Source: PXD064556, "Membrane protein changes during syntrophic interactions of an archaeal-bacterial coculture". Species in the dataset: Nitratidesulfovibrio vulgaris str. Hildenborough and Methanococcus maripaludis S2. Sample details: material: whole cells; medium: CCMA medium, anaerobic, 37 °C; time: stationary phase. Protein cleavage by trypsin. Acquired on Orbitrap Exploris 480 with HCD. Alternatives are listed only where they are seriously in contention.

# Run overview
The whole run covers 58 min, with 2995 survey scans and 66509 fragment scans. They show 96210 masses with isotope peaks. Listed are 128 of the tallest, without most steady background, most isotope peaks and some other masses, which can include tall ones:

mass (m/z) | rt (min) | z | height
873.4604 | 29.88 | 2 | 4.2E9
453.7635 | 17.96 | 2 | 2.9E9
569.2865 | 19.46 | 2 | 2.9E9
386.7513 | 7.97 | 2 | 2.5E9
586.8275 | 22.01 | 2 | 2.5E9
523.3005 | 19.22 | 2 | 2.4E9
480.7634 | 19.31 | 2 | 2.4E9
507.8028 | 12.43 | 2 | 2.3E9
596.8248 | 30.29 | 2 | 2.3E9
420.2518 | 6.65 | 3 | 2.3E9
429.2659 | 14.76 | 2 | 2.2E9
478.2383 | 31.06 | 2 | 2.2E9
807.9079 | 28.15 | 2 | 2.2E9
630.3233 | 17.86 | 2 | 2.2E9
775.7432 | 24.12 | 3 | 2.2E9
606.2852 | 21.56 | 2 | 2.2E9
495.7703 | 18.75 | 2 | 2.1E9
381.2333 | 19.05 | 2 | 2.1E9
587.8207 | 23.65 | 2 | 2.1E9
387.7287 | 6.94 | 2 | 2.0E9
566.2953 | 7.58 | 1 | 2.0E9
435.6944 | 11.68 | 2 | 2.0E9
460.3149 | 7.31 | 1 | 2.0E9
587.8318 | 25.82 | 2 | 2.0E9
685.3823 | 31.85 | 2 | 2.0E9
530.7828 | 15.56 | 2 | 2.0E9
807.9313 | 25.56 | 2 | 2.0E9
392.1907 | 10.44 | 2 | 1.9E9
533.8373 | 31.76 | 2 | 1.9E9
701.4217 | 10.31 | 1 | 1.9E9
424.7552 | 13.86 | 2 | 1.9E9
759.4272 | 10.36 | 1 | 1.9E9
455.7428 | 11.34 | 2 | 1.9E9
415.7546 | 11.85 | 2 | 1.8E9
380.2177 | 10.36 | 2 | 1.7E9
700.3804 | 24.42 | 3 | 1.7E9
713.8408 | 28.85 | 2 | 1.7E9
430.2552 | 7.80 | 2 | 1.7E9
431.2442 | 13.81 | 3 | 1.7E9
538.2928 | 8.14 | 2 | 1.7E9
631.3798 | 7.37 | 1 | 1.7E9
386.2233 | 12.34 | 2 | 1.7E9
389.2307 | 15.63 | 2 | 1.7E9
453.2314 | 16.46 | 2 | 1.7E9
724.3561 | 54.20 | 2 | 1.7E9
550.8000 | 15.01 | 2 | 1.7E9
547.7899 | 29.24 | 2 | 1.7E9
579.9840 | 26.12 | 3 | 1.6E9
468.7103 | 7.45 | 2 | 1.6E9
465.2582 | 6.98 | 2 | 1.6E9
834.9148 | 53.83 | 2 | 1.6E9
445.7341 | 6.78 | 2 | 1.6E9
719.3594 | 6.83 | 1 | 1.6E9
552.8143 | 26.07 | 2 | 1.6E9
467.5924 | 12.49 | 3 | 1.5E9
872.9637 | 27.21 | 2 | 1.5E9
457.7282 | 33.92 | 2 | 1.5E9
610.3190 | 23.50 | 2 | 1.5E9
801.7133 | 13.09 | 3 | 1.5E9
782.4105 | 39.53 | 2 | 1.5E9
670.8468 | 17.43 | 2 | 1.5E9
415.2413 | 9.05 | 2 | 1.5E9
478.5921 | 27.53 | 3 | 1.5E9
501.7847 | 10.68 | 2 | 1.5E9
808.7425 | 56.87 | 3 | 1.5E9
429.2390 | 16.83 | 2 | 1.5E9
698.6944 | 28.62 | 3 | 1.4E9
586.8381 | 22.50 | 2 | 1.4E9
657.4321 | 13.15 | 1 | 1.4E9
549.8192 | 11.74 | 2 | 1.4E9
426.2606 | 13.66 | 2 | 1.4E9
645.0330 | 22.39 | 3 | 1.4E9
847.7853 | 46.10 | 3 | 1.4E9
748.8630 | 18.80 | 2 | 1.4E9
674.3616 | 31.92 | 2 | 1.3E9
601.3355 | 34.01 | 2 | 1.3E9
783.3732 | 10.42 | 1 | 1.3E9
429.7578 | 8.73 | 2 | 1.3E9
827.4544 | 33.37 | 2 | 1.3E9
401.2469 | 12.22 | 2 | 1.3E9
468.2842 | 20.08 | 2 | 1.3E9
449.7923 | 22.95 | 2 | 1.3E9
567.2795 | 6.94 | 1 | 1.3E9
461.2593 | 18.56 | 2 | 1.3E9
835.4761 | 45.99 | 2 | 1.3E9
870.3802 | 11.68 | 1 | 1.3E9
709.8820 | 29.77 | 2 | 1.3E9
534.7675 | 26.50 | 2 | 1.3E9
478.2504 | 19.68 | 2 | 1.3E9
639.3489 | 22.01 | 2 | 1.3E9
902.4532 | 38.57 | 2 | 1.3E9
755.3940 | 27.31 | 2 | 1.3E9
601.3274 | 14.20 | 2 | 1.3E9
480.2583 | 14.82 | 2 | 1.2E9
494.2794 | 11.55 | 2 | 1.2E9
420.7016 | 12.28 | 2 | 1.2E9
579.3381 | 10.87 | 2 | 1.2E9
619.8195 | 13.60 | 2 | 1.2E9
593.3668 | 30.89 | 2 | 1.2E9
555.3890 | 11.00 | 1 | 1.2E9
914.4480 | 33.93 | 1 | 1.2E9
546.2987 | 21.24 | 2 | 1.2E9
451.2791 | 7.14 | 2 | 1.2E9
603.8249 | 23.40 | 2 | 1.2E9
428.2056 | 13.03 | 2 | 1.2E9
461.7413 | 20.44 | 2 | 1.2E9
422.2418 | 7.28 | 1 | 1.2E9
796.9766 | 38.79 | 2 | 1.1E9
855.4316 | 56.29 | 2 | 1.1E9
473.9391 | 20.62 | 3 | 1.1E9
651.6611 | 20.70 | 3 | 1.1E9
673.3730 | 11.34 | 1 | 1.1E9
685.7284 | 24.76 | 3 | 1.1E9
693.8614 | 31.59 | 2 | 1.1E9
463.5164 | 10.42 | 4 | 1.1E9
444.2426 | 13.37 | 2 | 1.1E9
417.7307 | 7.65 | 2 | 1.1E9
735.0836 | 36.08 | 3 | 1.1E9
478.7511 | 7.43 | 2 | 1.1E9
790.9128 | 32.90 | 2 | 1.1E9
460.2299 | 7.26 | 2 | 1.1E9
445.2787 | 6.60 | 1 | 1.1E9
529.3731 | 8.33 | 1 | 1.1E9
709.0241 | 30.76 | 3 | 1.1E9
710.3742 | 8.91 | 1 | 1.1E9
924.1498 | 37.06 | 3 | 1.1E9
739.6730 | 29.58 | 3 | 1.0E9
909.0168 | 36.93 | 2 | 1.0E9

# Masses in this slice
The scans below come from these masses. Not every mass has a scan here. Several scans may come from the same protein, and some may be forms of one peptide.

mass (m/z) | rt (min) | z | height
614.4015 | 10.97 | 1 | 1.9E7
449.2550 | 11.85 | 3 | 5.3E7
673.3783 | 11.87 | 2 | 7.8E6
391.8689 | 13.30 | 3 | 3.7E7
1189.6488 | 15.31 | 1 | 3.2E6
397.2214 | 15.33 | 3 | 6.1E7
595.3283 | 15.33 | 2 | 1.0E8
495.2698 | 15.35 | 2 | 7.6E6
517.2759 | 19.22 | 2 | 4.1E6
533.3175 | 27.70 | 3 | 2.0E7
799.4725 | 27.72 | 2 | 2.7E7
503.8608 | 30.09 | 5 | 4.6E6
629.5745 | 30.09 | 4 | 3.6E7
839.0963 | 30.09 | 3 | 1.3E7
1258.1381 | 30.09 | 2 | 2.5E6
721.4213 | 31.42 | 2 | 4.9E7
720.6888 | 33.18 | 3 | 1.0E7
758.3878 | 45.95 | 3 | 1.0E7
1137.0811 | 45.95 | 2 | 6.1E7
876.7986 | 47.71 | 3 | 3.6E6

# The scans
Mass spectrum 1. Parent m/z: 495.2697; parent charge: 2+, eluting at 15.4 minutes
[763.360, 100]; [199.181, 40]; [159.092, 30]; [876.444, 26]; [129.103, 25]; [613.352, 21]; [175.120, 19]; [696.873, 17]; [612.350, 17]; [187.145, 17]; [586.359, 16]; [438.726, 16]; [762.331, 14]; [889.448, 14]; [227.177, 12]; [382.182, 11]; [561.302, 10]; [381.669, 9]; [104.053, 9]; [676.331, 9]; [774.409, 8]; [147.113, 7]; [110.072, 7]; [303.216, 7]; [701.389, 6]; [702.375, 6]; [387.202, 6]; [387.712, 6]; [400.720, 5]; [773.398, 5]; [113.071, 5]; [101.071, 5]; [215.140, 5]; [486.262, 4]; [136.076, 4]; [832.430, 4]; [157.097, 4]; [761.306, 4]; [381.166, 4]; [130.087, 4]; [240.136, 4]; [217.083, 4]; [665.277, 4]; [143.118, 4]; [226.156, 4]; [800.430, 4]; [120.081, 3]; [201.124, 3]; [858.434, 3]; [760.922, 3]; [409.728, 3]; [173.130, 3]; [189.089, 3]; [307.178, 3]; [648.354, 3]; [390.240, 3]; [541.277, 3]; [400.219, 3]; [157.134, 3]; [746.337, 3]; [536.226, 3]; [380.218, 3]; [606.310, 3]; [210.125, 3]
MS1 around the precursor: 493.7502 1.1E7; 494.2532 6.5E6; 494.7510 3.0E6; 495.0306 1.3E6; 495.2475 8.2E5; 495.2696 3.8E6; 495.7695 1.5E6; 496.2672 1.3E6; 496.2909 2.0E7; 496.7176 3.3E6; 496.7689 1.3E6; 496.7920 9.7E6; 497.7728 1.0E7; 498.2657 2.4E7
Peak identities: {"763.360": "y(6)+", "199.181": "a(2)+", "876.444": "y(7)+", "175.120": "y(1)+", "438.726": "y(7)++", "227.177": "b(2)+", "382.182": "y(6)++", "561.302": "y(4)+", "676.331": "y(5)+", "303.216": "y(2)+", "486.262": "prec-H2O++", "201.124": "internal LS", "858.434": "y(7)-H2O+", "173.130": "internal LS-CO", "746.337": "y(6)-NH3+"}
Suggested sequence: ILSDEEKR
Confidence in the match: confident, 99%
Source protein: ATP-dependent zinc metalloprotease FtsH (ftsH, Q72CK5, Nitratidesulfovibrio vulgaris)

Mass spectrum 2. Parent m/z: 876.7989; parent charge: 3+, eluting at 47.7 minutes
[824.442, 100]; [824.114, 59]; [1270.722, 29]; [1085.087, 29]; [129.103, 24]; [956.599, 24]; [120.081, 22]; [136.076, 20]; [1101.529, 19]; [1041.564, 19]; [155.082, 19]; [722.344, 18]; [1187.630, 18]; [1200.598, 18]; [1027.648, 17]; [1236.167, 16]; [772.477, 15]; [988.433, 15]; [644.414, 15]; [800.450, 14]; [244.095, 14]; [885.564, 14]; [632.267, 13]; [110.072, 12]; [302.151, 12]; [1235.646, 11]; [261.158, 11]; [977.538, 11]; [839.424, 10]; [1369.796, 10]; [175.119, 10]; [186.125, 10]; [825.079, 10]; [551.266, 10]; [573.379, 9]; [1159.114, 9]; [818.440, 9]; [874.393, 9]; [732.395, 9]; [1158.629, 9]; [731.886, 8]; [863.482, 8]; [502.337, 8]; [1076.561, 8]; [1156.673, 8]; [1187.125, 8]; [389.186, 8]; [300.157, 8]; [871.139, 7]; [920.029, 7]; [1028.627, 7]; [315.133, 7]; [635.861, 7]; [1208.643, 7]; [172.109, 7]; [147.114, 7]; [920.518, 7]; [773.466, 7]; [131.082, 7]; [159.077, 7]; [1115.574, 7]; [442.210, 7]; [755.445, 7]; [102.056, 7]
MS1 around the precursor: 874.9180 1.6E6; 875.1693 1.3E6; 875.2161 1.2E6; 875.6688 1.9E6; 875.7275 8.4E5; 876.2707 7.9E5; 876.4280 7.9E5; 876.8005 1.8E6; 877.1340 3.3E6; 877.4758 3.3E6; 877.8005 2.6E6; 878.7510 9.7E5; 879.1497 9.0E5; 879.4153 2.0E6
Peak identities: {"1270.722": "y(12)+", "1085.087": "y(21)++", "129.103": "y(1)-H2O+", "956.599": "y(9)+", "120.081": "imm(F)", "1041.564": "y(20)++", "1187.630": "y(23)++ isotope", "1027.648": "y(10)+", "772.477": "y(7)+", "644.414": "y(6)+", "244.095": "internal GAD", "885.564": "y(8)+", "302.151": "internal PGF", "1235.646": "y(24)++", "261.158": "y(2)+", "977.538": "y(18)++", "1369.796": "y(13)+", "573.379": "y(5)+", "1158.629": "y(22)++", "863.482": "y(16)++", "502.337": "y(4)+", "1076.561": "y(21)-NH3++", "1156.673": "y(11)+", "1187.125": "y(23)++", "389.186": "internal PGFS", "300.157": "internal ADL", "871.139": "prec-NH3+++", "920.029": "y(17)++", "315.133": "internal NEA", "635.861": "y(12)++", "147.114": "y(1)+", "131.082": "y(2)++", "159.077": "b(2)+", "442.210": "b(5)-H2O+", "755.445": "y(7)-NH3+", "102.056": "imm(E)"}
Suggested sequence: GTPGFSGADLENLVNEAALQAAKLNK
Confidence in the match: confident, 99%
Source protein: ATP-dependent zinc metalloprotease FtsH (ftsH, Q72CK5, Nitratidesulfovibrio vulgaris)

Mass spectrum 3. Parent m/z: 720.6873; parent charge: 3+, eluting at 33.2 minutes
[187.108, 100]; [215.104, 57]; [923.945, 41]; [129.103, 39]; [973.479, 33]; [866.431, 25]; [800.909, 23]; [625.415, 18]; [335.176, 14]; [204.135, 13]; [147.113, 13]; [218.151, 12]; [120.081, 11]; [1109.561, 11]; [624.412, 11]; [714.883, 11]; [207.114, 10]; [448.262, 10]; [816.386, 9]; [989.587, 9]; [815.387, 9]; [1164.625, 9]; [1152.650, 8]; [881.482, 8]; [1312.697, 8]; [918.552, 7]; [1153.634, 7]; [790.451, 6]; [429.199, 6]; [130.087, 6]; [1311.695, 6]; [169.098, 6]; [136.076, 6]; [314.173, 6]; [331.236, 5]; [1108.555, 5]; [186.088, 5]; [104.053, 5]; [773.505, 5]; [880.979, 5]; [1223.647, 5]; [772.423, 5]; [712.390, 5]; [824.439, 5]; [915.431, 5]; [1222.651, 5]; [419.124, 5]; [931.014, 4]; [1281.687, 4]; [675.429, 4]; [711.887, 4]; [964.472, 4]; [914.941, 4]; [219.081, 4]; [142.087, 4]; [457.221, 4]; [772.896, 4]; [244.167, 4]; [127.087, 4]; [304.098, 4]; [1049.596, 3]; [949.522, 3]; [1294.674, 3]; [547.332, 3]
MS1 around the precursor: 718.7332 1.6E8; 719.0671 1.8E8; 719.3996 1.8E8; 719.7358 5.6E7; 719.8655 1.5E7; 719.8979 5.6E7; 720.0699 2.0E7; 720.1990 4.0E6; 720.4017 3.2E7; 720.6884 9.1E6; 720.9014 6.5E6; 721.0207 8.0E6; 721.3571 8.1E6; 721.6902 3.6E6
Peak identities: {"187.108": "a(2)+", "215.104": "b(2)+", "923.945": "y(16)++", "129.103": "y(1)-H2O+", "973.479": "y(17)++", "866.431": "y(15)++", "800.909": "y(14)++", "335.176": "y(3)+", "204.135": "y(2)+", "147.113": "y(1)+", "120.081": "imm(F)", "714.883": "y(12)++", "448.262": "y(4)+", "989.587": "y(9)+", "1152.650": "y(10)+", "918.552": "y(8)+", "790.451": "y(7)+", "429.199": "b(4)+", "130.087": "y(1)-NH3+", "136.076": "imm(Y)", "314.173": "b(3)+", "104.053": "imm(M)", "915.431": "y(16)-NH3++", "419.124": "internal DMGD", "1281.687": "y(11)+", "675.429": "y(6)+", "964.472": "y(17)-H2O++", "914.941": "y(16)-H2O++", "304.098": "internal DMG", "547.332": "y(5)+"}
Suggested sequence: DVVDMGDFEYAKDKVLMGK
Confidence in the match: confident, 99%
Source protein: ATP-dependent zinc metalloprotease FtsH (ftsH, Q72CK5, Nitratidesulfovibrio vulgaris)

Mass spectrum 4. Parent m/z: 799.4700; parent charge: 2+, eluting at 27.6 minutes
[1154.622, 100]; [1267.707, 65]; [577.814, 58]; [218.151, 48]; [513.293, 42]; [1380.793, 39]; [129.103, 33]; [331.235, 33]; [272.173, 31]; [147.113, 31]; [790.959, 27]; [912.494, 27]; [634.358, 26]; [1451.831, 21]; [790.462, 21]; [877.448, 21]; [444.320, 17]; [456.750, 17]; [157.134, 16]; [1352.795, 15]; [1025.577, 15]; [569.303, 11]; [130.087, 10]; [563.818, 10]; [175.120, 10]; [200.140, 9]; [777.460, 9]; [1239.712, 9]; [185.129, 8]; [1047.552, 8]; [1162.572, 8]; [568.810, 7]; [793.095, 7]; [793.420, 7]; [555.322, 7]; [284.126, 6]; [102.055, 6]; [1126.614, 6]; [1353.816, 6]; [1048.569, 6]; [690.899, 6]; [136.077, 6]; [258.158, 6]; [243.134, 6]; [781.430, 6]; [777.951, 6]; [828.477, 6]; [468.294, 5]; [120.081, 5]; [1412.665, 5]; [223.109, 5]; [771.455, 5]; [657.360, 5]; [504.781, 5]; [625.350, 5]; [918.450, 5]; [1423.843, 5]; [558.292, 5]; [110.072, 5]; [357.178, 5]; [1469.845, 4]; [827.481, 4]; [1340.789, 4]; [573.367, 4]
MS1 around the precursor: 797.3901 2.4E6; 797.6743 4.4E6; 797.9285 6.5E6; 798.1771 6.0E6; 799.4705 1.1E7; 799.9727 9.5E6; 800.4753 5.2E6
Peak identities: {"1154.622": "b(11)+", "1267.707": "b(12)+", "577.814": "b(11)++", "218.151": "y(2)+", "513.293": "b(10)++", "1380.793": "b(13)+", "129.103": "y(1)-H2O+", "331.235": "y(3)+", "147.113": "y(1)+", "790.959": "prec-NH3++", "912.494": "b(9)+", "634.358": "b(12)++", "1451.831": "b(14)+", "790.462": "prec-H2O++", "444.320": "y(4)+", "456.750": "b(9)++", "157.134": "internal IA-CO", "1352.795": "a(13)+", "1025.577": "b(10)+", "569.303": "b(11)-NH3++", "130.087": "y(1)-NH3+", "200.140": "y(2)-H2O+", "1239.712": "a(12)+", "185.129": "internal IA", "568.810": "b(11)-H2O++", "555.322": "b(5)+", "102.055": "imm(E)", "690.899": "b(13)++", "258.158": "b(2)+", "243.134": "internal LE", "781.430": "b(8)-NH3+", "468.294": "b(4)+", "504.781": "b(10)-NH3++", "625.350": "b(12)-H2O++", "357.178": "internal NLE", "1340.789": "y(13)+", "573.367": "y(5)+"}
Suggested sequence: RTPLSSGVNLEIIAK
Confidence in the match: confident, 99%
Source protein: ATP-dependent zinc metalloprotease FtsH (ftsH, Q72CK5, Nitratidesulfovibrio vulgaris)

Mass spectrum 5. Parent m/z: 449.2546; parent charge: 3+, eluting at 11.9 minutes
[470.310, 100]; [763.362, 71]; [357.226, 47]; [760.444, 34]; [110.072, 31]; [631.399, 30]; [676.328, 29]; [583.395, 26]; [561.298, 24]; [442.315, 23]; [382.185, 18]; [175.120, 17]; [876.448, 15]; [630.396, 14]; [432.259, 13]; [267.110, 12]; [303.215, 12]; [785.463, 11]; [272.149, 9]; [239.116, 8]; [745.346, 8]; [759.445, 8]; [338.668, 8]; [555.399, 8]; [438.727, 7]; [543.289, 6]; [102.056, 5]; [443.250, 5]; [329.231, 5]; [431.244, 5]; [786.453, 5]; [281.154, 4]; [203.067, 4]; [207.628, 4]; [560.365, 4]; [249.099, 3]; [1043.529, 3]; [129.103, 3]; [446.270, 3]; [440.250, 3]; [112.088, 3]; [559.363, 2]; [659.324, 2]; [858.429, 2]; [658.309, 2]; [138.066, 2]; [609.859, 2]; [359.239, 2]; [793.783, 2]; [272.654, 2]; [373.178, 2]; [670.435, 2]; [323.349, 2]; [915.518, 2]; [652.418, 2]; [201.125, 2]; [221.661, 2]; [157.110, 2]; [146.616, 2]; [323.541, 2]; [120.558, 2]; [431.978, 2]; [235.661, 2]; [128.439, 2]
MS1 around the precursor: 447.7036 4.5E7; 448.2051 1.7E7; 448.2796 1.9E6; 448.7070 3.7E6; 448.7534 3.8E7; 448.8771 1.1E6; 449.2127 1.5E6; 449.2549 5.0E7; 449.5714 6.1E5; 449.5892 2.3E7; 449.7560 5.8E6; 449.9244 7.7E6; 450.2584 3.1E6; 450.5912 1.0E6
Relative to scan 1, the neutral mass is about 356.22 Da heavier. The peaks in common include that scan's y(1)+, y(2)+, y(4)+, y(5)+, y(6)+, y(6)++, y(7)+ and y(7)++. Shifted by that mass: that scan's b(2)+ to 583.395 (b(5)+ here).
Peak identities: {"470.310": "b(4)+", "763.362": "y(6)+", "357.226": "b(3)+", "676.328": "y(5)+", "583.395": "b(5)+", "561.298": "y(4)+", "442.315": "a(4)+", "382.185": "y(6)++", "175.120": "y(1)+", "876.448": "y(7)+", "432.259": "y(3)+", "303.215": "y(2)+", "785.463": "b(7)+", "272.149": "y(4)-H2O++", "745.346": "y(6)-H2O+", "338.668": "y(5)++", "555.399": "a(5)+", "438.727": "y(7)++", "543.289": "y(4)-H2O+", "102.056": "imm(E)", "443.250": "prec-H2O+++", "329.231": "a(3)+", "281.154": "y(4)++", "203.067": "internal SD", "207.628": "y(3)-H2O++", "112.088": "imm(R-NH3)", "858.429": "y(7)-H2O+", "373.178": "y(6)-H2O++", "670.435": "b(6)+", "652.418": "b(6)-H2O+", "201.125": "internal SL", "157.110": "y(1)-H2O+", "235.661": "b(4)++"}
Suggested sequence: RSLILSDEEKR
Confidence in the match: confident, 99%
Source protein: ATP-dependent zinc metalloprotease FtsH (ftsH, Q72CK5, Nitratidesulfovibrio vulgaris)

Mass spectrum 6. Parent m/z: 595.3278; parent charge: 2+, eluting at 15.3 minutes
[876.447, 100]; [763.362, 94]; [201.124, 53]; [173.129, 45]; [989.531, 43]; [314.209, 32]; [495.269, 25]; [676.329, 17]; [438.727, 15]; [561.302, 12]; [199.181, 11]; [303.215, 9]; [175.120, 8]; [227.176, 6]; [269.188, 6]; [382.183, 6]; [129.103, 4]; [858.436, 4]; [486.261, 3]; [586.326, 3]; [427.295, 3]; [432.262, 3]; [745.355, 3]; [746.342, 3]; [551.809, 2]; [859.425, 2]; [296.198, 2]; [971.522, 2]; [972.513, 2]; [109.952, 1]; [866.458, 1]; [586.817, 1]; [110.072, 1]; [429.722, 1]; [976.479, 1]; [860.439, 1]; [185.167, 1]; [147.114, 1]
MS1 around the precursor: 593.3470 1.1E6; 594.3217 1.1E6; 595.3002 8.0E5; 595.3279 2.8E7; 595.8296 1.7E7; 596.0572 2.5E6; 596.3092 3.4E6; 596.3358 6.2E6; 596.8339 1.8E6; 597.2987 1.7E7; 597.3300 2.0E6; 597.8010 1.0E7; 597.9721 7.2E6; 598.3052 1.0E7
Relative to scan 5, this peptide measures about 156.10 Da lighter. Recurring here: scan 5's y(2)+, y(3)+, y(4)+, y(5)+, y(6)+, y(6)++, y(7)+ and y(7)++. Moved by the same mass: scan 5's b(3)+ to 201.124 (b(2)+ here), b(4)+ to 314.209 (b(3)+ here), b(5)+ to 427.295 (b(4)+ here).
Peak identities: {"876.447": "y(7)+", "763.362": "y(6)+", "201.124": "b(2)+", "173.129": "a(2)+", "989.531": "y(8)+", "314.209": "b(3)+", "495.269": "y(8)++", "676.329": "y(5)+", "438.727": "y(7)++", "561.302": "y(4)+", "199.181": "internal LI-CO", "303.215": "y(2)+", "175.120": "y(1)+", "227.176": "internal LI", "382.183": "y(6)++", "858.436": "y(7)-H2O+", "486.261": "y(8)-H2O++", "586.326": "prec-H2O++", "427.295": "b(4)+", "432.262": "y(3)+", "745.355": "y(6)-H2O+", "746.342": "y(6)-NH3+", "551.809": "y(9)++", "859.425": "y(7)-NH3+", "296.198": "b(3)-H2O+", "971.522": "y(8)-H2O+", "972.513": "y(8)-NH3+", "586.817": "prec-NH3++", "429.722": "y(7)-H2O++"}
Suggested sequence: SLILSDEEKR
Confidence in the match: confident, 99%
Source protein: ATP-dependent zinc metalloprotease FtsH (ftsH, Q72CK5, Nitratidesulfovibrio vulgaris)

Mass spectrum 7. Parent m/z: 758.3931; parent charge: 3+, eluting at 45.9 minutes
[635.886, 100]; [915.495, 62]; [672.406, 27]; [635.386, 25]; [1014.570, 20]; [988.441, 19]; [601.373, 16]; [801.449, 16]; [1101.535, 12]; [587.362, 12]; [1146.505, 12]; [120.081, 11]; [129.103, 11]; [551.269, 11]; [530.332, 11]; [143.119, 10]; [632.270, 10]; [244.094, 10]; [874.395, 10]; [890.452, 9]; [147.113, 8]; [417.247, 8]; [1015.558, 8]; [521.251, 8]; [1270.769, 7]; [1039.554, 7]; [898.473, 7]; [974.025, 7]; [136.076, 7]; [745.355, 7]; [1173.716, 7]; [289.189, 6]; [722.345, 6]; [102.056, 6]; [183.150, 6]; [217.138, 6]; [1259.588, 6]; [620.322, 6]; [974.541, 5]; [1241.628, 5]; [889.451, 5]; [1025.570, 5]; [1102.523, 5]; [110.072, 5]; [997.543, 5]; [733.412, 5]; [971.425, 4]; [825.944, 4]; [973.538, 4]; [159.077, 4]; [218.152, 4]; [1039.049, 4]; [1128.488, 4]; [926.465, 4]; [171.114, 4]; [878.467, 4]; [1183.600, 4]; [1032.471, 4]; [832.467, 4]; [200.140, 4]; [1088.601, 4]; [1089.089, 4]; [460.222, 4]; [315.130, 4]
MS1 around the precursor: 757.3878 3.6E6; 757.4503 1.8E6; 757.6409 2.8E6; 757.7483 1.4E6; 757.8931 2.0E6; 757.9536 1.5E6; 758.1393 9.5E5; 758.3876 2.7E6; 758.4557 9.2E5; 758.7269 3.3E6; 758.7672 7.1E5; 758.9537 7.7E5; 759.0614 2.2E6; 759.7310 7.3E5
Compared with scan 2, this peptide measures about 355.22 Da lighter. Recurring here: scan 2's b(2)+ and y(1)+. Moved by the same mass: scan 2's y(6)+ to 289.189 (y(3)+ here), y(9)+ to 601.373 (y(6)+ here), y(11)+ to 801.449 (y(8)+ here), y(12)+ to 915.495 (y(9)+ here), y(13)+ to 1014.570 (y(10)+ here).
Peak identities: {"915.495": "y(9)+", "672.406": "y(7)+", "1014.570": "y(10)+", "601.373": "y(6)+", "801.449": "y(8)+", "1146.505": "b(12)+", "120.081": "imm(F)", "129.103": "y(1)-H2O+", "530.332": "y(5)+", "244.094": "internal GAD", "147.113": "y(1)+", "417.247": "y(4)+", "898.473": "y(9)-NH3+", "289.189": "y(3)+", "102.056": "imm(E)", "1259.588": "b(13)+", "997.543": "y(10)-NH3+", "733.412": "y(14)-H2O++", "159.077": "b(2)+", "218.152": "y(2)+", "1032.471": "b(11)+", "200.140": "y(2)-H2O+", "460.222": "b(5)+", "315.130": "internal NEA"}
Suggested sequence: GTPGFSGADLENLVNEAALQAAK
Confidence in the match: confident, 99%
Source protein: ATP-dependent zinc metalloprotease FtsH (ftsH, Q72CK5, Nitratidesulfovibrio vulgaris)

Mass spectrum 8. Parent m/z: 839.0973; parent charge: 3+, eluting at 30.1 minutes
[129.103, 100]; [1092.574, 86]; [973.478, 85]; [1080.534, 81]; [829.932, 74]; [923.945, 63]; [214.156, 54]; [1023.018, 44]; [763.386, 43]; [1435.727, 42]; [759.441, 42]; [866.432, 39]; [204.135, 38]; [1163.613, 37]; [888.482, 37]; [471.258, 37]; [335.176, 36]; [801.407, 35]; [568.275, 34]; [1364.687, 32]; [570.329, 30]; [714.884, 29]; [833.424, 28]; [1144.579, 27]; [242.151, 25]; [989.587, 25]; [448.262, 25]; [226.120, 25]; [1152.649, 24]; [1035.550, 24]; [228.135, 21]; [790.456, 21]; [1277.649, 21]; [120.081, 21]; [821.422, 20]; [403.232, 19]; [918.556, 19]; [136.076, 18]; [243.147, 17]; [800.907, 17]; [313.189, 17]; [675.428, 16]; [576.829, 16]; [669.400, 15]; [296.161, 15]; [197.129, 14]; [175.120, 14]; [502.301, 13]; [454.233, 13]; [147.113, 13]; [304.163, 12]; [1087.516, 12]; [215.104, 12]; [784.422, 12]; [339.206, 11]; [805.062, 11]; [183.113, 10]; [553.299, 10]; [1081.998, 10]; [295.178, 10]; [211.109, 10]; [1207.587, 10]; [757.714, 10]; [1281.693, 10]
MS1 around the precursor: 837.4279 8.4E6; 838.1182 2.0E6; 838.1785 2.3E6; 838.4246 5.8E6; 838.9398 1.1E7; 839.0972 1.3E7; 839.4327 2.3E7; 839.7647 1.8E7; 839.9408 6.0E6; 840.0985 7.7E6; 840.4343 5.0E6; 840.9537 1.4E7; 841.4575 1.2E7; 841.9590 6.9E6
Compared with scan 3, the neutral mass is about 355.23 Da heavier. The peaks in common include scan 3's y(9)+, y(10)+, y(11)+, y(12)++, y(14)++, y(15)++, y(16)++ and y(17)++. Moved by the same mass: scan 3's b(2)+ to 570.329 (b(5)+ here), b(3)+ to 669.400 (b(6)+ here), b(4)+ to 784.422 (b(7)+ here).
Peak identities: {"129.103": "y(1)-H2O+", "973.478": "y(17)++", "1080.534": "y(19)++", "923.945": "y(16)++", "1023.018": "y(18)++", "763.386": "y(13)-H2O++", "866.432": "y(15)++", "204.135": "y(2)+", "471.258": "b(4)+", "335.176": "y(3)+", "570.329": "b(5)+", "714.884": "y(12)++", "833.424": "prec-NH3+++", "1144.579": "y(20)++", "989.587": "y(9)+", "448.262": "y(4)+", "1152.649": "y(10)+", "228.135": "b(2)+", "790.456": "y(7)+", "120.081": "imm(F)", "918.556": "y(8)+", "136.076": "imm(Y)", "243.147": "internal NK", "800.907": "y(14)++", "675.428": "y(6)+", "576.829": "y(10)++", "669.400": "b(6)+", "454.233": "b(4)-NH3+", "147.113": "y(1)+", "1087.516": "b(10)+", "215.104": "internal DV", "784.422": "b(7)+", "339.206": "b(3)-NH3+", "553.299": "b(5)-NH3+", "211.109": "b(2)-NH3+", "1281.693": "y(11)+"}
Suggested sequence: LNKDVVDMGDFEYAKDKVLMGK
Confidence in the match: confident, 99%
Source protein: ATP-dependent zinc metalloprotease FtsH (ftsH, Q72CK5, Nitratidesulfovibrio vulgaris)
Looks chimeric with: QIASNAGFEGSIVVER (2+, m/z 838.94): y(1)+ 175.120, b(2)+ 242.151, y(2)+ 304.163, b(3)+ 313.189, y(3)+ 403.232, y(4)+ 502.301, y(7)+ 759.441, y(8)+ 888.482, y(9)+ 1035.550, y(10)+ 1092.574, y(11)+ 1163.613, y(12)+ 1277.649, y(13)+ 1364.687, y(14)+ 1435.727

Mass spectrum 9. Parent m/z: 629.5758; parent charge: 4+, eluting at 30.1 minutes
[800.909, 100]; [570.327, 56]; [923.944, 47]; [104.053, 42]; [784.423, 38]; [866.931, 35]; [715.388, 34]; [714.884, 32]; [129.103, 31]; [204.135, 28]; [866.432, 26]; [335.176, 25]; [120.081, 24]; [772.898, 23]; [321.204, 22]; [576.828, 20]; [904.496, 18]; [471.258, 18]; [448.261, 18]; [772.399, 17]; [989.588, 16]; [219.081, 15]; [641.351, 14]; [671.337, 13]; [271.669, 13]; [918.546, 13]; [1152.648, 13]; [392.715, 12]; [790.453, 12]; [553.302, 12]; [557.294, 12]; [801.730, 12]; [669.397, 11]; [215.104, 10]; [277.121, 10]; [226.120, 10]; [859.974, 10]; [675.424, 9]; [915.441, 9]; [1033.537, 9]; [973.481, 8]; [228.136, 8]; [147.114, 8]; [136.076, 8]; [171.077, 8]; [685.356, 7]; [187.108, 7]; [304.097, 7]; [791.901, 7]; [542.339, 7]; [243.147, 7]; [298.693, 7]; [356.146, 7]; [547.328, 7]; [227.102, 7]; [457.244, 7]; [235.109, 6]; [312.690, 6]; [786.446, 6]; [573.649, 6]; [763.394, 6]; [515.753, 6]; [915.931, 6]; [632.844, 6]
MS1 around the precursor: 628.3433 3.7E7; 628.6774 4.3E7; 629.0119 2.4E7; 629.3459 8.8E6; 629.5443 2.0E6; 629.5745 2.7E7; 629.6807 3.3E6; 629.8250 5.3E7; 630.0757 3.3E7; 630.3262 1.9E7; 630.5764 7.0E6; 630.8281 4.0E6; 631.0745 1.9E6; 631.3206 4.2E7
Same neutral mass as scan 8, at another charge and at about the same time. The peaks in common include that scan's y(9)+, y(10)+, y(10)++, y(12)++, y(14)++, y(15)++, y(16)++ and y(17)++.
Peak identities: {"800.909": "y(14)++", "570.327": "b(5)+", "923.944": "y(16)++", "104.053": "imm(M)", "784.423": "b(7)+", "866.931": "y(15)++ isotope", "715.388": "y(12)++ isotope", "714.884": "y(12)++", "129.103": "y(1)-H2O+", "204.135": "y(2)+", "866.432": "y(15)++", "335.176": "y(3)+", "120.081": "imm(F)", "772.898": "y(13)++ isotope", "576.828": "y(10)++", "471.258": "b(4)+", "448.261": "y(4)+", "772.399": "y(13)++", "989.588": "y(9)+", "641.351": "y(11)++", "918.546": "y(8)+", "1152.648": "y(10)+", "392.715": "b(7)++", "790.453": "y(7)+", "553.302": "b(5)-NH3+", "669.397": "b(6)+", "215.104": "internal DV", "277.121": "internal FE", "675.424": "y(6)+", "973.481": "y(17)++", "228.136": "b(2)+", "147.114": "y(1)+", "136.076": "imm(Y)", "187.108": "y(2)-NH3+", "304.097": "internal DMG", "791.901": "y(14)-H2O++", "243.147": "internal NK", "547.328": "y(5)+", "457.244": "internal NKDV", "235.109": "internal YA"}
Suggested sequence: LNKDVVDMGDFEYAKDKVLMGK
Confidence in the match: confident, 99%
Source protein: ATP-dependent zinc metalloprotease FtsH (ftsH, Q72CK5, Nitratidesulfovibrio vulgaris)

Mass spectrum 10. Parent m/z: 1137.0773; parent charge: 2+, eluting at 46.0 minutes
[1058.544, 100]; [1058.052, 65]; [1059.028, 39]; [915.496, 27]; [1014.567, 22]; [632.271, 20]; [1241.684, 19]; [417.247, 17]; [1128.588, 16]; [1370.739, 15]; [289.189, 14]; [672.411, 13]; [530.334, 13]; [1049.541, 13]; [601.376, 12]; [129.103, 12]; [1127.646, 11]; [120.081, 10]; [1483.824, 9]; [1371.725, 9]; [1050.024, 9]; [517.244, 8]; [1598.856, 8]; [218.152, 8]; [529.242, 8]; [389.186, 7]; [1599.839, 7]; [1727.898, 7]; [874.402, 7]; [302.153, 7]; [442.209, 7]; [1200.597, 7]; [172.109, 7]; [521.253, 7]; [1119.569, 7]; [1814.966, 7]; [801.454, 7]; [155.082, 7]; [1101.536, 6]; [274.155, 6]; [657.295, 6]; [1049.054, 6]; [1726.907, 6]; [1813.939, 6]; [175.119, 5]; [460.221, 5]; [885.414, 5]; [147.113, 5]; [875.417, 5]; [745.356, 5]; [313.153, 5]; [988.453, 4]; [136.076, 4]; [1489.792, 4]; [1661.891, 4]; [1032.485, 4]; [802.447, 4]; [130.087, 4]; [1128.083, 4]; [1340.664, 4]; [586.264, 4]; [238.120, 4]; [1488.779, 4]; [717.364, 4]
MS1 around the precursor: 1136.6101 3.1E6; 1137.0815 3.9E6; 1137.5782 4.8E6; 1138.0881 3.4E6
The same neutral mass as scan 7, in a different charge state and at about the same time. The peaks in common include scan 7's y(3)+, y(4)+, y(5)+, y(6)+, y(7)+, y(8)+, y(9)+ and y(10)+.
Peak identities: {"1058.052": "y(21)++", "915.496": "y(9)+", "1014.567": "y(10)+", "1241.684": "y(12)+", "417.247": "y(4)+", "1370.739": "y(13)+", "289.189": "y(3)+", "672.411": "y(7)+", "530.334": "y(5)+", "1049.541": "y(21)-NH3++", "601.376": "y(6)+", "129.103": "y(1)-H2O+", "1127.646": "y(11)+", "120.081": "imm(F)", "1483.824": "y(14)+", "517.244": "internal PGFSGA", "1598.856": "y(15)+", "218.152": "y(2)+", "529.242": "b(6)-H2O+", "389.186": "internal PGFS", "1727.898": "y(17)+ isotope", "302.153": "internal PGF", "442.209": "b(5)-H2O+", "801.454": "y(8)+", "155.082": "internal PG", "657.295": "b(8)-H2O+", "1049.054": "y(21)-H2O++", "1726.907": "y(17)+", "1813.939": "y(18)+", "460.221": "b(5)+", "885.414": "b(10)-H2O+", "147.113": "y(1)+", "313.153": "b(4)+", "1032.485": "b(11)+", "130.087": "y(1)-NH3+", "1128.083": "prec-H2O++", "1340.664": "b(14)-H2O+", "586.264": "b(7)-H2O+", "238.120": "b(3)-H2O+"}
Suggested sequence: GTPGFSGADLENLVNEAALQAAK
Confidence in the match: confident, 99%
Source protein: ATP-dependent zinc metalloprotease FtsH (ftsH, Q72CK5, Nitratidesulfovibrio vulgaris)

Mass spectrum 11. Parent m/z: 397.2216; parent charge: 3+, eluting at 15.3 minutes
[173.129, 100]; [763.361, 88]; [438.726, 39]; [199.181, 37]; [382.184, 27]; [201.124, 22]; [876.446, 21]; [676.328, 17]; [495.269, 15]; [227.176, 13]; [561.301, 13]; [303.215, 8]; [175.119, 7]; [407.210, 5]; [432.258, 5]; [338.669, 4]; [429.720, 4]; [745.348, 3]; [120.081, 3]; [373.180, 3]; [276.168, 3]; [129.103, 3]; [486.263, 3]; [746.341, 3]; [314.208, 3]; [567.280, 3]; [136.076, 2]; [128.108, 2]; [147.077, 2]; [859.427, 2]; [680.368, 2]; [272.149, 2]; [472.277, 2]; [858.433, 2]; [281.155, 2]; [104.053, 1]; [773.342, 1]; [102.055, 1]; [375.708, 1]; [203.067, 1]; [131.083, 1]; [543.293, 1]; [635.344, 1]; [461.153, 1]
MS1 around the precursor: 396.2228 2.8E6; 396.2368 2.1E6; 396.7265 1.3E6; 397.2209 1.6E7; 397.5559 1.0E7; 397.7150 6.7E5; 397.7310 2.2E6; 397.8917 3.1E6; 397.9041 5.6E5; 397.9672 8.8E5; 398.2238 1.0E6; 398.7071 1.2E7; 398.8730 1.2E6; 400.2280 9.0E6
Same neutral mass as scan 6, in a different charge state and at about the same time. Recurring here: scan 6's y(3)+, y(4)+, y(5)+, y(6)+, y(6)++, y(7)+, y(7)++ and y(8)++.
Peak identities: {"173.129": "a(2)+", "763.361": "y(6)+", "438.726": "y(7)++", "199.181": "internal LI-CO", "382.184": "y(6)++", "201.124": "b(2)+", "876.446": "y(7)+", "676.328": "y(5)+", "495.269": "y(8)++", "227.176": "internal LI", "561.301": "y(4)+", "303.215": "y(2)+", "175.119": "y(1)+", "432.258": "y(3)+", "338.669": "y(5)++", "429.720": "y(7)-H2O++", "745.348": "y(6)-H2O+", "373.180": "y(6)-H2O++", "486.263": "y(8)-H2O++", "746.341": "y(6)-NH3+", "314.208": "b(3)+", "859.427": "y(7)-NH3+", "272.149": "y(4)-H2O++", "858.433": "y(7)-H2O+", "281.155": "y(4)++", "102.055": "imm(E)", "203.067": "internal SD", "543.293": "y(4)-H2O+", "461.153": "internal SDEE"}
Suggested sequence: SLILSDEEKR
Confidence in the match: confident, 99%
Source protein: ATP-dependent zinc metalloprotease FtsH (ftsH, Q72CK5, Nitratidesulfovibrio vulgaris)

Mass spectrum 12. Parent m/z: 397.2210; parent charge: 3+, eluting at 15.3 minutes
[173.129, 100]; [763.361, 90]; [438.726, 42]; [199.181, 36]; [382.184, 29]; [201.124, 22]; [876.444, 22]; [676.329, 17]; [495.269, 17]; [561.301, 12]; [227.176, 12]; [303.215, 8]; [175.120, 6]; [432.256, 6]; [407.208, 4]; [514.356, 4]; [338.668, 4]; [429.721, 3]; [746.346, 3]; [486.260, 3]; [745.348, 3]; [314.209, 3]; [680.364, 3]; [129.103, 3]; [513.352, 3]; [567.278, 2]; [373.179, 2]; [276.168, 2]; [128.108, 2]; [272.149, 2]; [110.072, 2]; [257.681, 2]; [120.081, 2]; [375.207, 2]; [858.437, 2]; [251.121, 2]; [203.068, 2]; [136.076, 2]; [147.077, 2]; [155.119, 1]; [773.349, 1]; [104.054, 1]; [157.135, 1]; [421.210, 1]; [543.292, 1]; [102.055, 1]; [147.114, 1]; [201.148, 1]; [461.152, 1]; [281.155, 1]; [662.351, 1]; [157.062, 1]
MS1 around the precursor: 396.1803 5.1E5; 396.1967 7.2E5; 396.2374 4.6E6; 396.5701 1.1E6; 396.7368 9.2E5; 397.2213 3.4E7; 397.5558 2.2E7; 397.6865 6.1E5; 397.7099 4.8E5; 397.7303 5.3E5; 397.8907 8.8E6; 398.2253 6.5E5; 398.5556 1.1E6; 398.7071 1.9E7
Same neutral mass as scan 6, in a different charge state and at about the same time. The peaks in common include scan 6's y(3)+, y(4)+, y(5)+, y(6)+, y(6)++, y(7)+, y(7)++ and y(8)++.
Peak identities: {"173.129": "a(2)+", "763.361": "y(6)+", "438.726": "y(7)++", "199.181": "internal LI-CO", "382.184": "y(6)++", "201.124": "b(2)+", "876.444": "y(7)+", "676.329": "y(5)+", "495.269": "y(8)++", "561.301": "y(4)+", "227.176": "internal LI", "303.215": "y(2)+", "175.120": "y(1)+", "432.256": "y(3)+", "338.668": "y(5)++", "429.721": "y(7)-H2O++", "486.260": "y(8)-H2O++", "745.348": "y(6)-H2O+", "314.209": "b(3)+", "373.179": "y(6)-H2O++", "272.149": "y(4)-H2O++", "858.437": "y(7)-H2O+", "203.068": "internal SD", "543.292": "y(4)-H2O+", "102.055": "imm(E)", "461.152": "internal SDEE", "281.155": "y(4)++"}
Suggested sequence: SLILSDEEKR
Confidence in the match: confident, 99%
Source protein: ATP-dependent zinc metalloprotease FtsH (ftsH, Q72CK5, Nitratidesulfovibrio vulgaris)

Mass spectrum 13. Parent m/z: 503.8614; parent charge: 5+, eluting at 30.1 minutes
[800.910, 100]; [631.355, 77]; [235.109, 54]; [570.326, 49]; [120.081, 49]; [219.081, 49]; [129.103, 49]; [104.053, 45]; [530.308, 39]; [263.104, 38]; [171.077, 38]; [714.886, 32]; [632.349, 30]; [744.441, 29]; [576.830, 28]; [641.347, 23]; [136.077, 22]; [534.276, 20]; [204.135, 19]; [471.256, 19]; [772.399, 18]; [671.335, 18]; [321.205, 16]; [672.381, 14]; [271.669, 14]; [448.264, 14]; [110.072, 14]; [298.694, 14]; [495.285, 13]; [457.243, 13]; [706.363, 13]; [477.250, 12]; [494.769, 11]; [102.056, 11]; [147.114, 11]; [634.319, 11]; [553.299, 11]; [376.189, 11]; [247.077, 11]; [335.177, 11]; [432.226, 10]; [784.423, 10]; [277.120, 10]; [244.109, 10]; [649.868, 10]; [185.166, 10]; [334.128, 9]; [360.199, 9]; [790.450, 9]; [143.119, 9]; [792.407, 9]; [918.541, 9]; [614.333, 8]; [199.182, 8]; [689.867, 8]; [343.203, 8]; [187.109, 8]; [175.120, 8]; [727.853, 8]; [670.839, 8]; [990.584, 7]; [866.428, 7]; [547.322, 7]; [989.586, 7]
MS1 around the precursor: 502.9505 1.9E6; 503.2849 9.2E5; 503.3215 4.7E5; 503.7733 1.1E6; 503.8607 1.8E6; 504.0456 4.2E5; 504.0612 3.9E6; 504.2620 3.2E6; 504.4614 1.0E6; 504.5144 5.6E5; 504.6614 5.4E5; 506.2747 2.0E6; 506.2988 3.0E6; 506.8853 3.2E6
The same neutral mass as scan 8, in a different charge state and at about the same time. The peaks in common include that scan's y(4)+, y(7)+, y(8)+, y(9)+, y(10)++, y(12)++, y(14)++ and y(15)++.
Peak identities: {"800.910": "y(14)++", "235.109": "internal YA", "570.326": "b(5)+", "120.081": "imm(F)", "219.081": "internal DM-CO", "129.103": "y(1)-H2O+", "104.053": "imm(M)", "530.308": "y(5)-NH3+", "263.104": "internal DF", "714.886": "y(12)++", "632.349": "y(11)-H2O++", "576.830": "y(10)++", "641.347": "y(11)++", "136.077": "imm(Y)", "534.276": "y(14)+++", "204.135": "y(2)+", "471.256": "b(4)+", "772.399": "y(13)++", "448.264": "y(4)+", "457.243": "internal NKDV", "706.363": "y(12)-NH3++", "102.056": "imm(E)", "147.114": "y(1)+", "553.299": "b(5)-NH3+", "247.077": "internal DM", "335.177": "y(3)+", "784.423": "b(7)+", "277.120": "internal FE", "790.450": "y(7)+", "792.407": "y(14)-NH3++", "918.541": "y(8)+", "187.109": "y(2)-NH3+", "990.584": "y(9)+ isotope", "866.428": "y(15)++", "547.322": "y(5)+", "989.586": "y(9)+"}
Suggested sequence: LNKDVVDMGDFEYAKDKVLMGK
Confidence in the match: confident, 99%
Source protein: ATP-dependent zinc metalloprotease FtsH (ftsH, Q72CK5, Nitratidesulfovibrio vulgaris)

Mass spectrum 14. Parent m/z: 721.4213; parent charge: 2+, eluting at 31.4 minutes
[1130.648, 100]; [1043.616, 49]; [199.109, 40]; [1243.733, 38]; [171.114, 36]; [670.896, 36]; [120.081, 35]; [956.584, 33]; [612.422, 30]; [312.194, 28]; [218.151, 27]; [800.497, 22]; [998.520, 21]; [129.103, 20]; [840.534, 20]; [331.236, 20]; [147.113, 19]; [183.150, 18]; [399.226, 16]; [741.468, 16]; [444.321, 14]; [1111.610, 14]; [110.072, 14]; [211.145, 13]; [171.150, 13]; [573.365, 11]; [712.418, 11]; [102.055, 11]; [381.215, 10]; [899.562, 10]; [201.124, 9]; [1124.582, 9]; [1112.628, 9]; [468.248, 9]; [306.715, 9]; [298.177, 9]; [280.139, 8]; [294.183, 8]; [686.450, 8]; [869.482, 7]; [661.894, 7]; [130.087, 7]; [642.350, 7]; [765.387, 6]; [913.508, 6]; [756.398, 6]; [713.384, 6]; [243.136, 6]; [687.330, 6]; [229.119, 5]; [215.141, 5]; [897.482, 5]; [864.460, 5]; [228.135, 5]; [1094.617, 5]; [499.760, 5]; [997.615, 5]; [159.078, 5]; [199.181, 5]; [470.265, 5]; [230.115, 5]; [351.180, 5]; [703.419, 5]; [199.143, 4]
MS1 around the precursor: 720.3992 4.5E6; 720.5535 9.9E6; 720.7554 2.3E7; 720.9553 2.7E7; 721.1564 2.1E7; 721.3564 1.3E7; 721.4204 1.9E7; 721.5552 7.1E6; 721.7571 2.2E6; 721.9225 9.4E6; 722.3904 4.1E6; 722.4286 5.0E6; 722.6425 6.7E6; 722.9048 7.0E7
Relative to scan 4, this peptide measures about 156.10 Da lighter. Recurring here: scan 4's y(1)+, y(2)+, y(3)+, y(4)+ and y(5)+. Shifted by that mass: scan 4's b(4)+ to 312.194 (b(3)+ here), b(5)+ to 399.226 (b(4)+ here), b(9)+ to 756.398 (b(8)+ here), b(10)+ to 869.482 (b(9)+ here), b(11)+ to 998.520 (b(10)+ here).
Peak identities: {"1130.648": "y(11)+", "1043.616": "y(10)+", "199.109": "b(2)+", "1243.733": "y(12)+", "171.114": "a(2)+", "670.896": "y(13)++", "956.584": "y(9)+", "312.194": "b(3)+", "218.151": "y(2)+", "800.497": "y(7)+", "998.520": "b(10)+", "129.103": "y(1)-H2O+", "331.236": "y(3)+", "147.113": "y(1)+", "183.150": "internal PL-CO", "399.226": "b(4)+", "444.321": "y(4)+", "1111.610": "b(11)+", "211.145": "internal PL", "573.365": "y(5)+", "712.418": "prec-H2O++", "102.055": "imm(E)", "381.215": "b(4)-H2O+", "899.562": "y(8)+", "201.124": "y(2)-NH3+", "1112.628": "y(11)-H2O+", "468.248": "b(5)-H2O+", "298.177": "internal PLS", "294.183": "b(3)-H2O+", "686.450": "y(6)+", "869.482": "b(9)+", "661.894": "y(13)-H2O++", "130.087": "y(1)-NH3+", "642.350": "b(7)+", "756.398": "b(8)+", "243.136": "internal LE", "215.141": "internal LE-CO", "228.135": "internal NL", "470.265": "internal NLEI"}
Suggested sequence: TPLSSGVNLEIIAK
Confidence in the match: confident, 99%
Source protein: ATP-dependent zinc metalloprotease FtsH (ftsH, Q72CK5, Nitratidesulfovibrio vulgaris)

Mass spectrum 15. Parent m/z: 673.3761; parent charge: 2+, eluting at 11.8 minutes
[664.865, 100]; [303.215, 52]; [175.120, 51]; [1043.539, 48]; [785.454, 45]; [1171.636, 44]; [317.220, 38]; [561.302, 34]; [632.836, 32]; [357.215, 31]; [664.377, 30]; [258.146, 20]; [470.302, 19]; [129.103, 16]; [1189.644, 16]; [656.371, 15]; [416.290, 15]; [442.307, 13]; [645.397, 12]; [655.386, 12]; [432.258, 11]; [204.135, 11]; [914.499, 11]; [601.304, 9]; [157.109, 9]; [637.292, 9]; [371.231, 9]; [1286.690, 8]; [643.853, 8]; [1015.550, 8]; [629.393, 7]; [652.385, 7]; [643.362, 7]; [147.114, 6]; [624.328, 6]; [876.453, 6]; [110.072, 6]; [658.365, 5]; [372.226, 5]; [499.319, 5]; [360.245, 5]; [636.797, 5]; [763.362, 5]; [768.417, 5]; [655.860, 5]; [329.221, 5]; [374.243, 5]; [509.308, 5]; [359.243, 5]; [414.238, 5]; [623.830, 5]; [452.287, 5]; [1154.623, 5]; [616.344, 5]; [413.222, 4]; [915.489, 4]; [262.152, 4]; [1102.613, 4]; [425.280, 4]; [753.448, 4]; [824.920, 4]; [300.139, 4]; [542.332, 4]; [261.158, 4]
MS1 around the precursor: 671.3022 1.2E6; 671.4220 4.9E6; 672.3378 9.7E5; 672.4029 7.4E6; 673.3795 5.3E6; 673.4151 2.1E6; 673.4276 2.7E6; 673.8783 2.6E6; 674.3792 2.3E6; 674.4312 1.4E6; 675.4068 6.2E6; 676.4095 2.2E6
Same neutral mass as scan 5, in a different charge state and at about the same time. Recurring here: that scan's b(7)+, y(1)+, y(2)+, y(3)+, y(4)+, y(6)+ and y(7)+.
Peak identities: {"664.865": "prec-NH3++", "303.215": "y(2)+", "175.120": "y(1)+", "1043.539": "b(9)+", "785.454": "b(7)+", "1171.636": "b(10)+", "561.302": "y(4)+", "664.377": "prec-H2O++", "258.146": "internal EK", "1189.644": "y(10)+", "432.258": "y(3)+", "914.499": "b(8)+", "157.109": "y(1)-H2O+", "1015.550": "a(9)+", "876.453": "y(7)+", "763.362": "y(6)+", "1102.613": "y(9)+"}
Suggested sequence: RSLILSDEEKR
Confidence in the match: confident, 99%
Source protein: ATP-dependent zinc metalloprotease FtsH (ftsH, Q72CK5, Nitratidesulfovibrio vulgaris)

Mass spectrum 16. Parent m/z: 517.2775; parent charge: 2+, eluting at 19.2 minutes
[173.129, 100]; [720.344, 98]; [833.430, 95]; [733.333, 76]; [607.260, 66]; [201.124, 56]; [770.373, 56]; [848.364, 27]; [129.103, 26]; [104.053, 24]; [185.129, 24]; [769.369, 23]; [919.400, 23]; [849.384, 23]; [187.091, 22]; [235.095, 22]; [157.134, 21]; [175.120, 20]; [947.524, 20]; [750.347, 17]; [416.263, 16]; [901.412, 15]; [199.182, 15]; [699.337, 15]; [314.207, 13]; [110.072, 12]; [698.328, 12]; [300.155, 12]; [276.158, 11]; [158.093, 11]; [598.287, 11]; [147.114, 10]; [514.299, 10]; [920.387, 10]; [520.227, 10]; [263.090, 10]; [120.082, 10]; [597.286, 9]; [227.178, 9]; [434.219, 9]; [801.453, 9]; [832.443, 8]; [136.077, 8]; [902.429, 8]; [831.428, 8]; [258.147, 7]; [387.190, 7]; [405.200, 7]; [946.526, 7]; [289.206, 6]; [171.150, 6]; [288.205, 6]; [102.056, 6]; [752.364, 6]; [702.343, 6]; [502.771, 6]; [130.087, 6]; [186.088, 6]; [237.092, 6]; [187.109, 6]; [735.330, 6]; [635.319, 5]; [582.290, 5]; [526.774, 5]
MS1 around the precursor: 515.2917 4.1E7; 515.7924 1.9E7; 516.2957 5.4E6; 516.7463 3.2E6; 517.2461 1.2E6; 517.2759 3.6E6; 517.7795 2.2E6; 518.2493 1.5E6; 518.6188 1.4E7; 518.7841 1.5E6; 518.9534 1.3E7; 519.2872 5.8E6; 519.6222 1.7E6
Against scan 6, the neutral mass is about 156.10 Da lighter. The peaks in common include scan 6's b(2)+ and b(3)+. Moved by the same mass: that scan's y(2)+ to 147.114 (y(1)+ here), y(3)+ to 276.158 (y(2)+ here), y(4)+ to 405.200 (y(3)+ here), y(5)+ to 520.227 (y(4)+ here), y(6)+ to 607.260 (y(5)+ here).
Peak identities: {"173.129": "a(2)+", "720.344": "y(6)+", "833.430": "y(7)+", "607.260": "y(5)+", "201.124": "b(2)+", "129.103": "y(1)-H2O+", "199.182": "internal LI-CO", "314.207": "b(3)+", "276.158": "y(2)+", "147.114": "y(1)+", "520.227": "y(4)+", "227.178": "internal LI", "258.147": "y(2)-H2O+", "387.190": "y(3)-H2O+", "405.200": "y(3)+", "102.056": "imm(E)", "130.087": "y(1)-NH3+"}
Suggested sequence: SLILSDEEK
Confidence in the match: confident, 99%
Source protein: ATP-dependent zinc metalloprotease FtsH (ftsH, Q72CK5, Nitratidesulfovibrio vulgaris)
Looks chimeric with: MMATYAMGR (2+, m/z 516.23): y(1)+ 175.120, b(2)+ 263.090, y(4)+ 434.219, y(5)+ 597.286, y(6)+ 698.328, y(7)+ 769.369

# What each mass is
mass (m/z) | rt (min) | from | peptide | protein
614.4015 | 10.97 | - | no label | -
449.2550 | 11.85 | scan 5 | RSLILSDEEKR | ftsH
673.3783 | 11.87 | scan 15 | RSLILSDEEKR | ftsH
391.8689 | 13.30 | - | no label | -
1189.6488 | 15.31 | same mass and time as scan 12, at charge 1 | SLILSDEEKR | ftsH
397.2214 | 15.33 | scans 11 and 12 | SLILSDEEKR | ftsH
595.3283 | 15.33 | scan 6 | SLILSDEEKR | ftsH
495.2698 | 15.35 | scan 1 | ILSDEEKR | ftsH
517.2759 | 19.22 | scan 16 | SLILSDEEK | ftsH
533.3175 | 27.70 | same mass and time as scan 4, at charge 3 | RTPLSSGVNLEIIAK | ftsH
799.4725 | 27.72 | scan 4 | RTPLSSGVNLEIIAK | ftsH
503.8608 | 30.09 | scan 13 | LNKDVVDMGDFEYAKDKVLMGK | ftsH
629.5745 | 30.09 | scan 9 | LNKDVVDMGDFEYAKDKVLMGK | ftsH
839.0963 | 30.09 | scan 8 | LNKDVVDMGDFEYAKDKVLMGK | ftsH
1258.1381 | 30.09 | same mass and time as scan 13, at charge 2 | LNKDVVDMGDFEYAKDKVLMGK | ftsH
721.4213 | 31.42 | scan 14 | TPLSSGVNLEIIAK | ftsH
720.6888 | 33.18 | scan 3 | DVVDMGDFEYAKDKVLMGK | ftsH
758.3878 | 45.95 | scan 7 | GTPGFSGADLENLVNEAALQAAK | ftsH
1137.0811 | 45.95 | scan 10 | GTPGFSGADLENLVNEAALQAAK | ftsH
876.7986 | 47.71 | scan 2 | GTPGFSGADLENLVNEAALQAAKLNK | ftsH

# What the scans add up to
- Scans 1, 2, 3, 4, 5, 6, 7, 8, 9, 10, 11, 12, 13, 14, 15 and 16: 10 peptides of ATP-dependent zinc metalloprotease FtsH (ftsH, Q72CK5, Nitratidesulfovibrio vulgaris). These scans cover residues 338-397 and 400-410 of its 656 residues.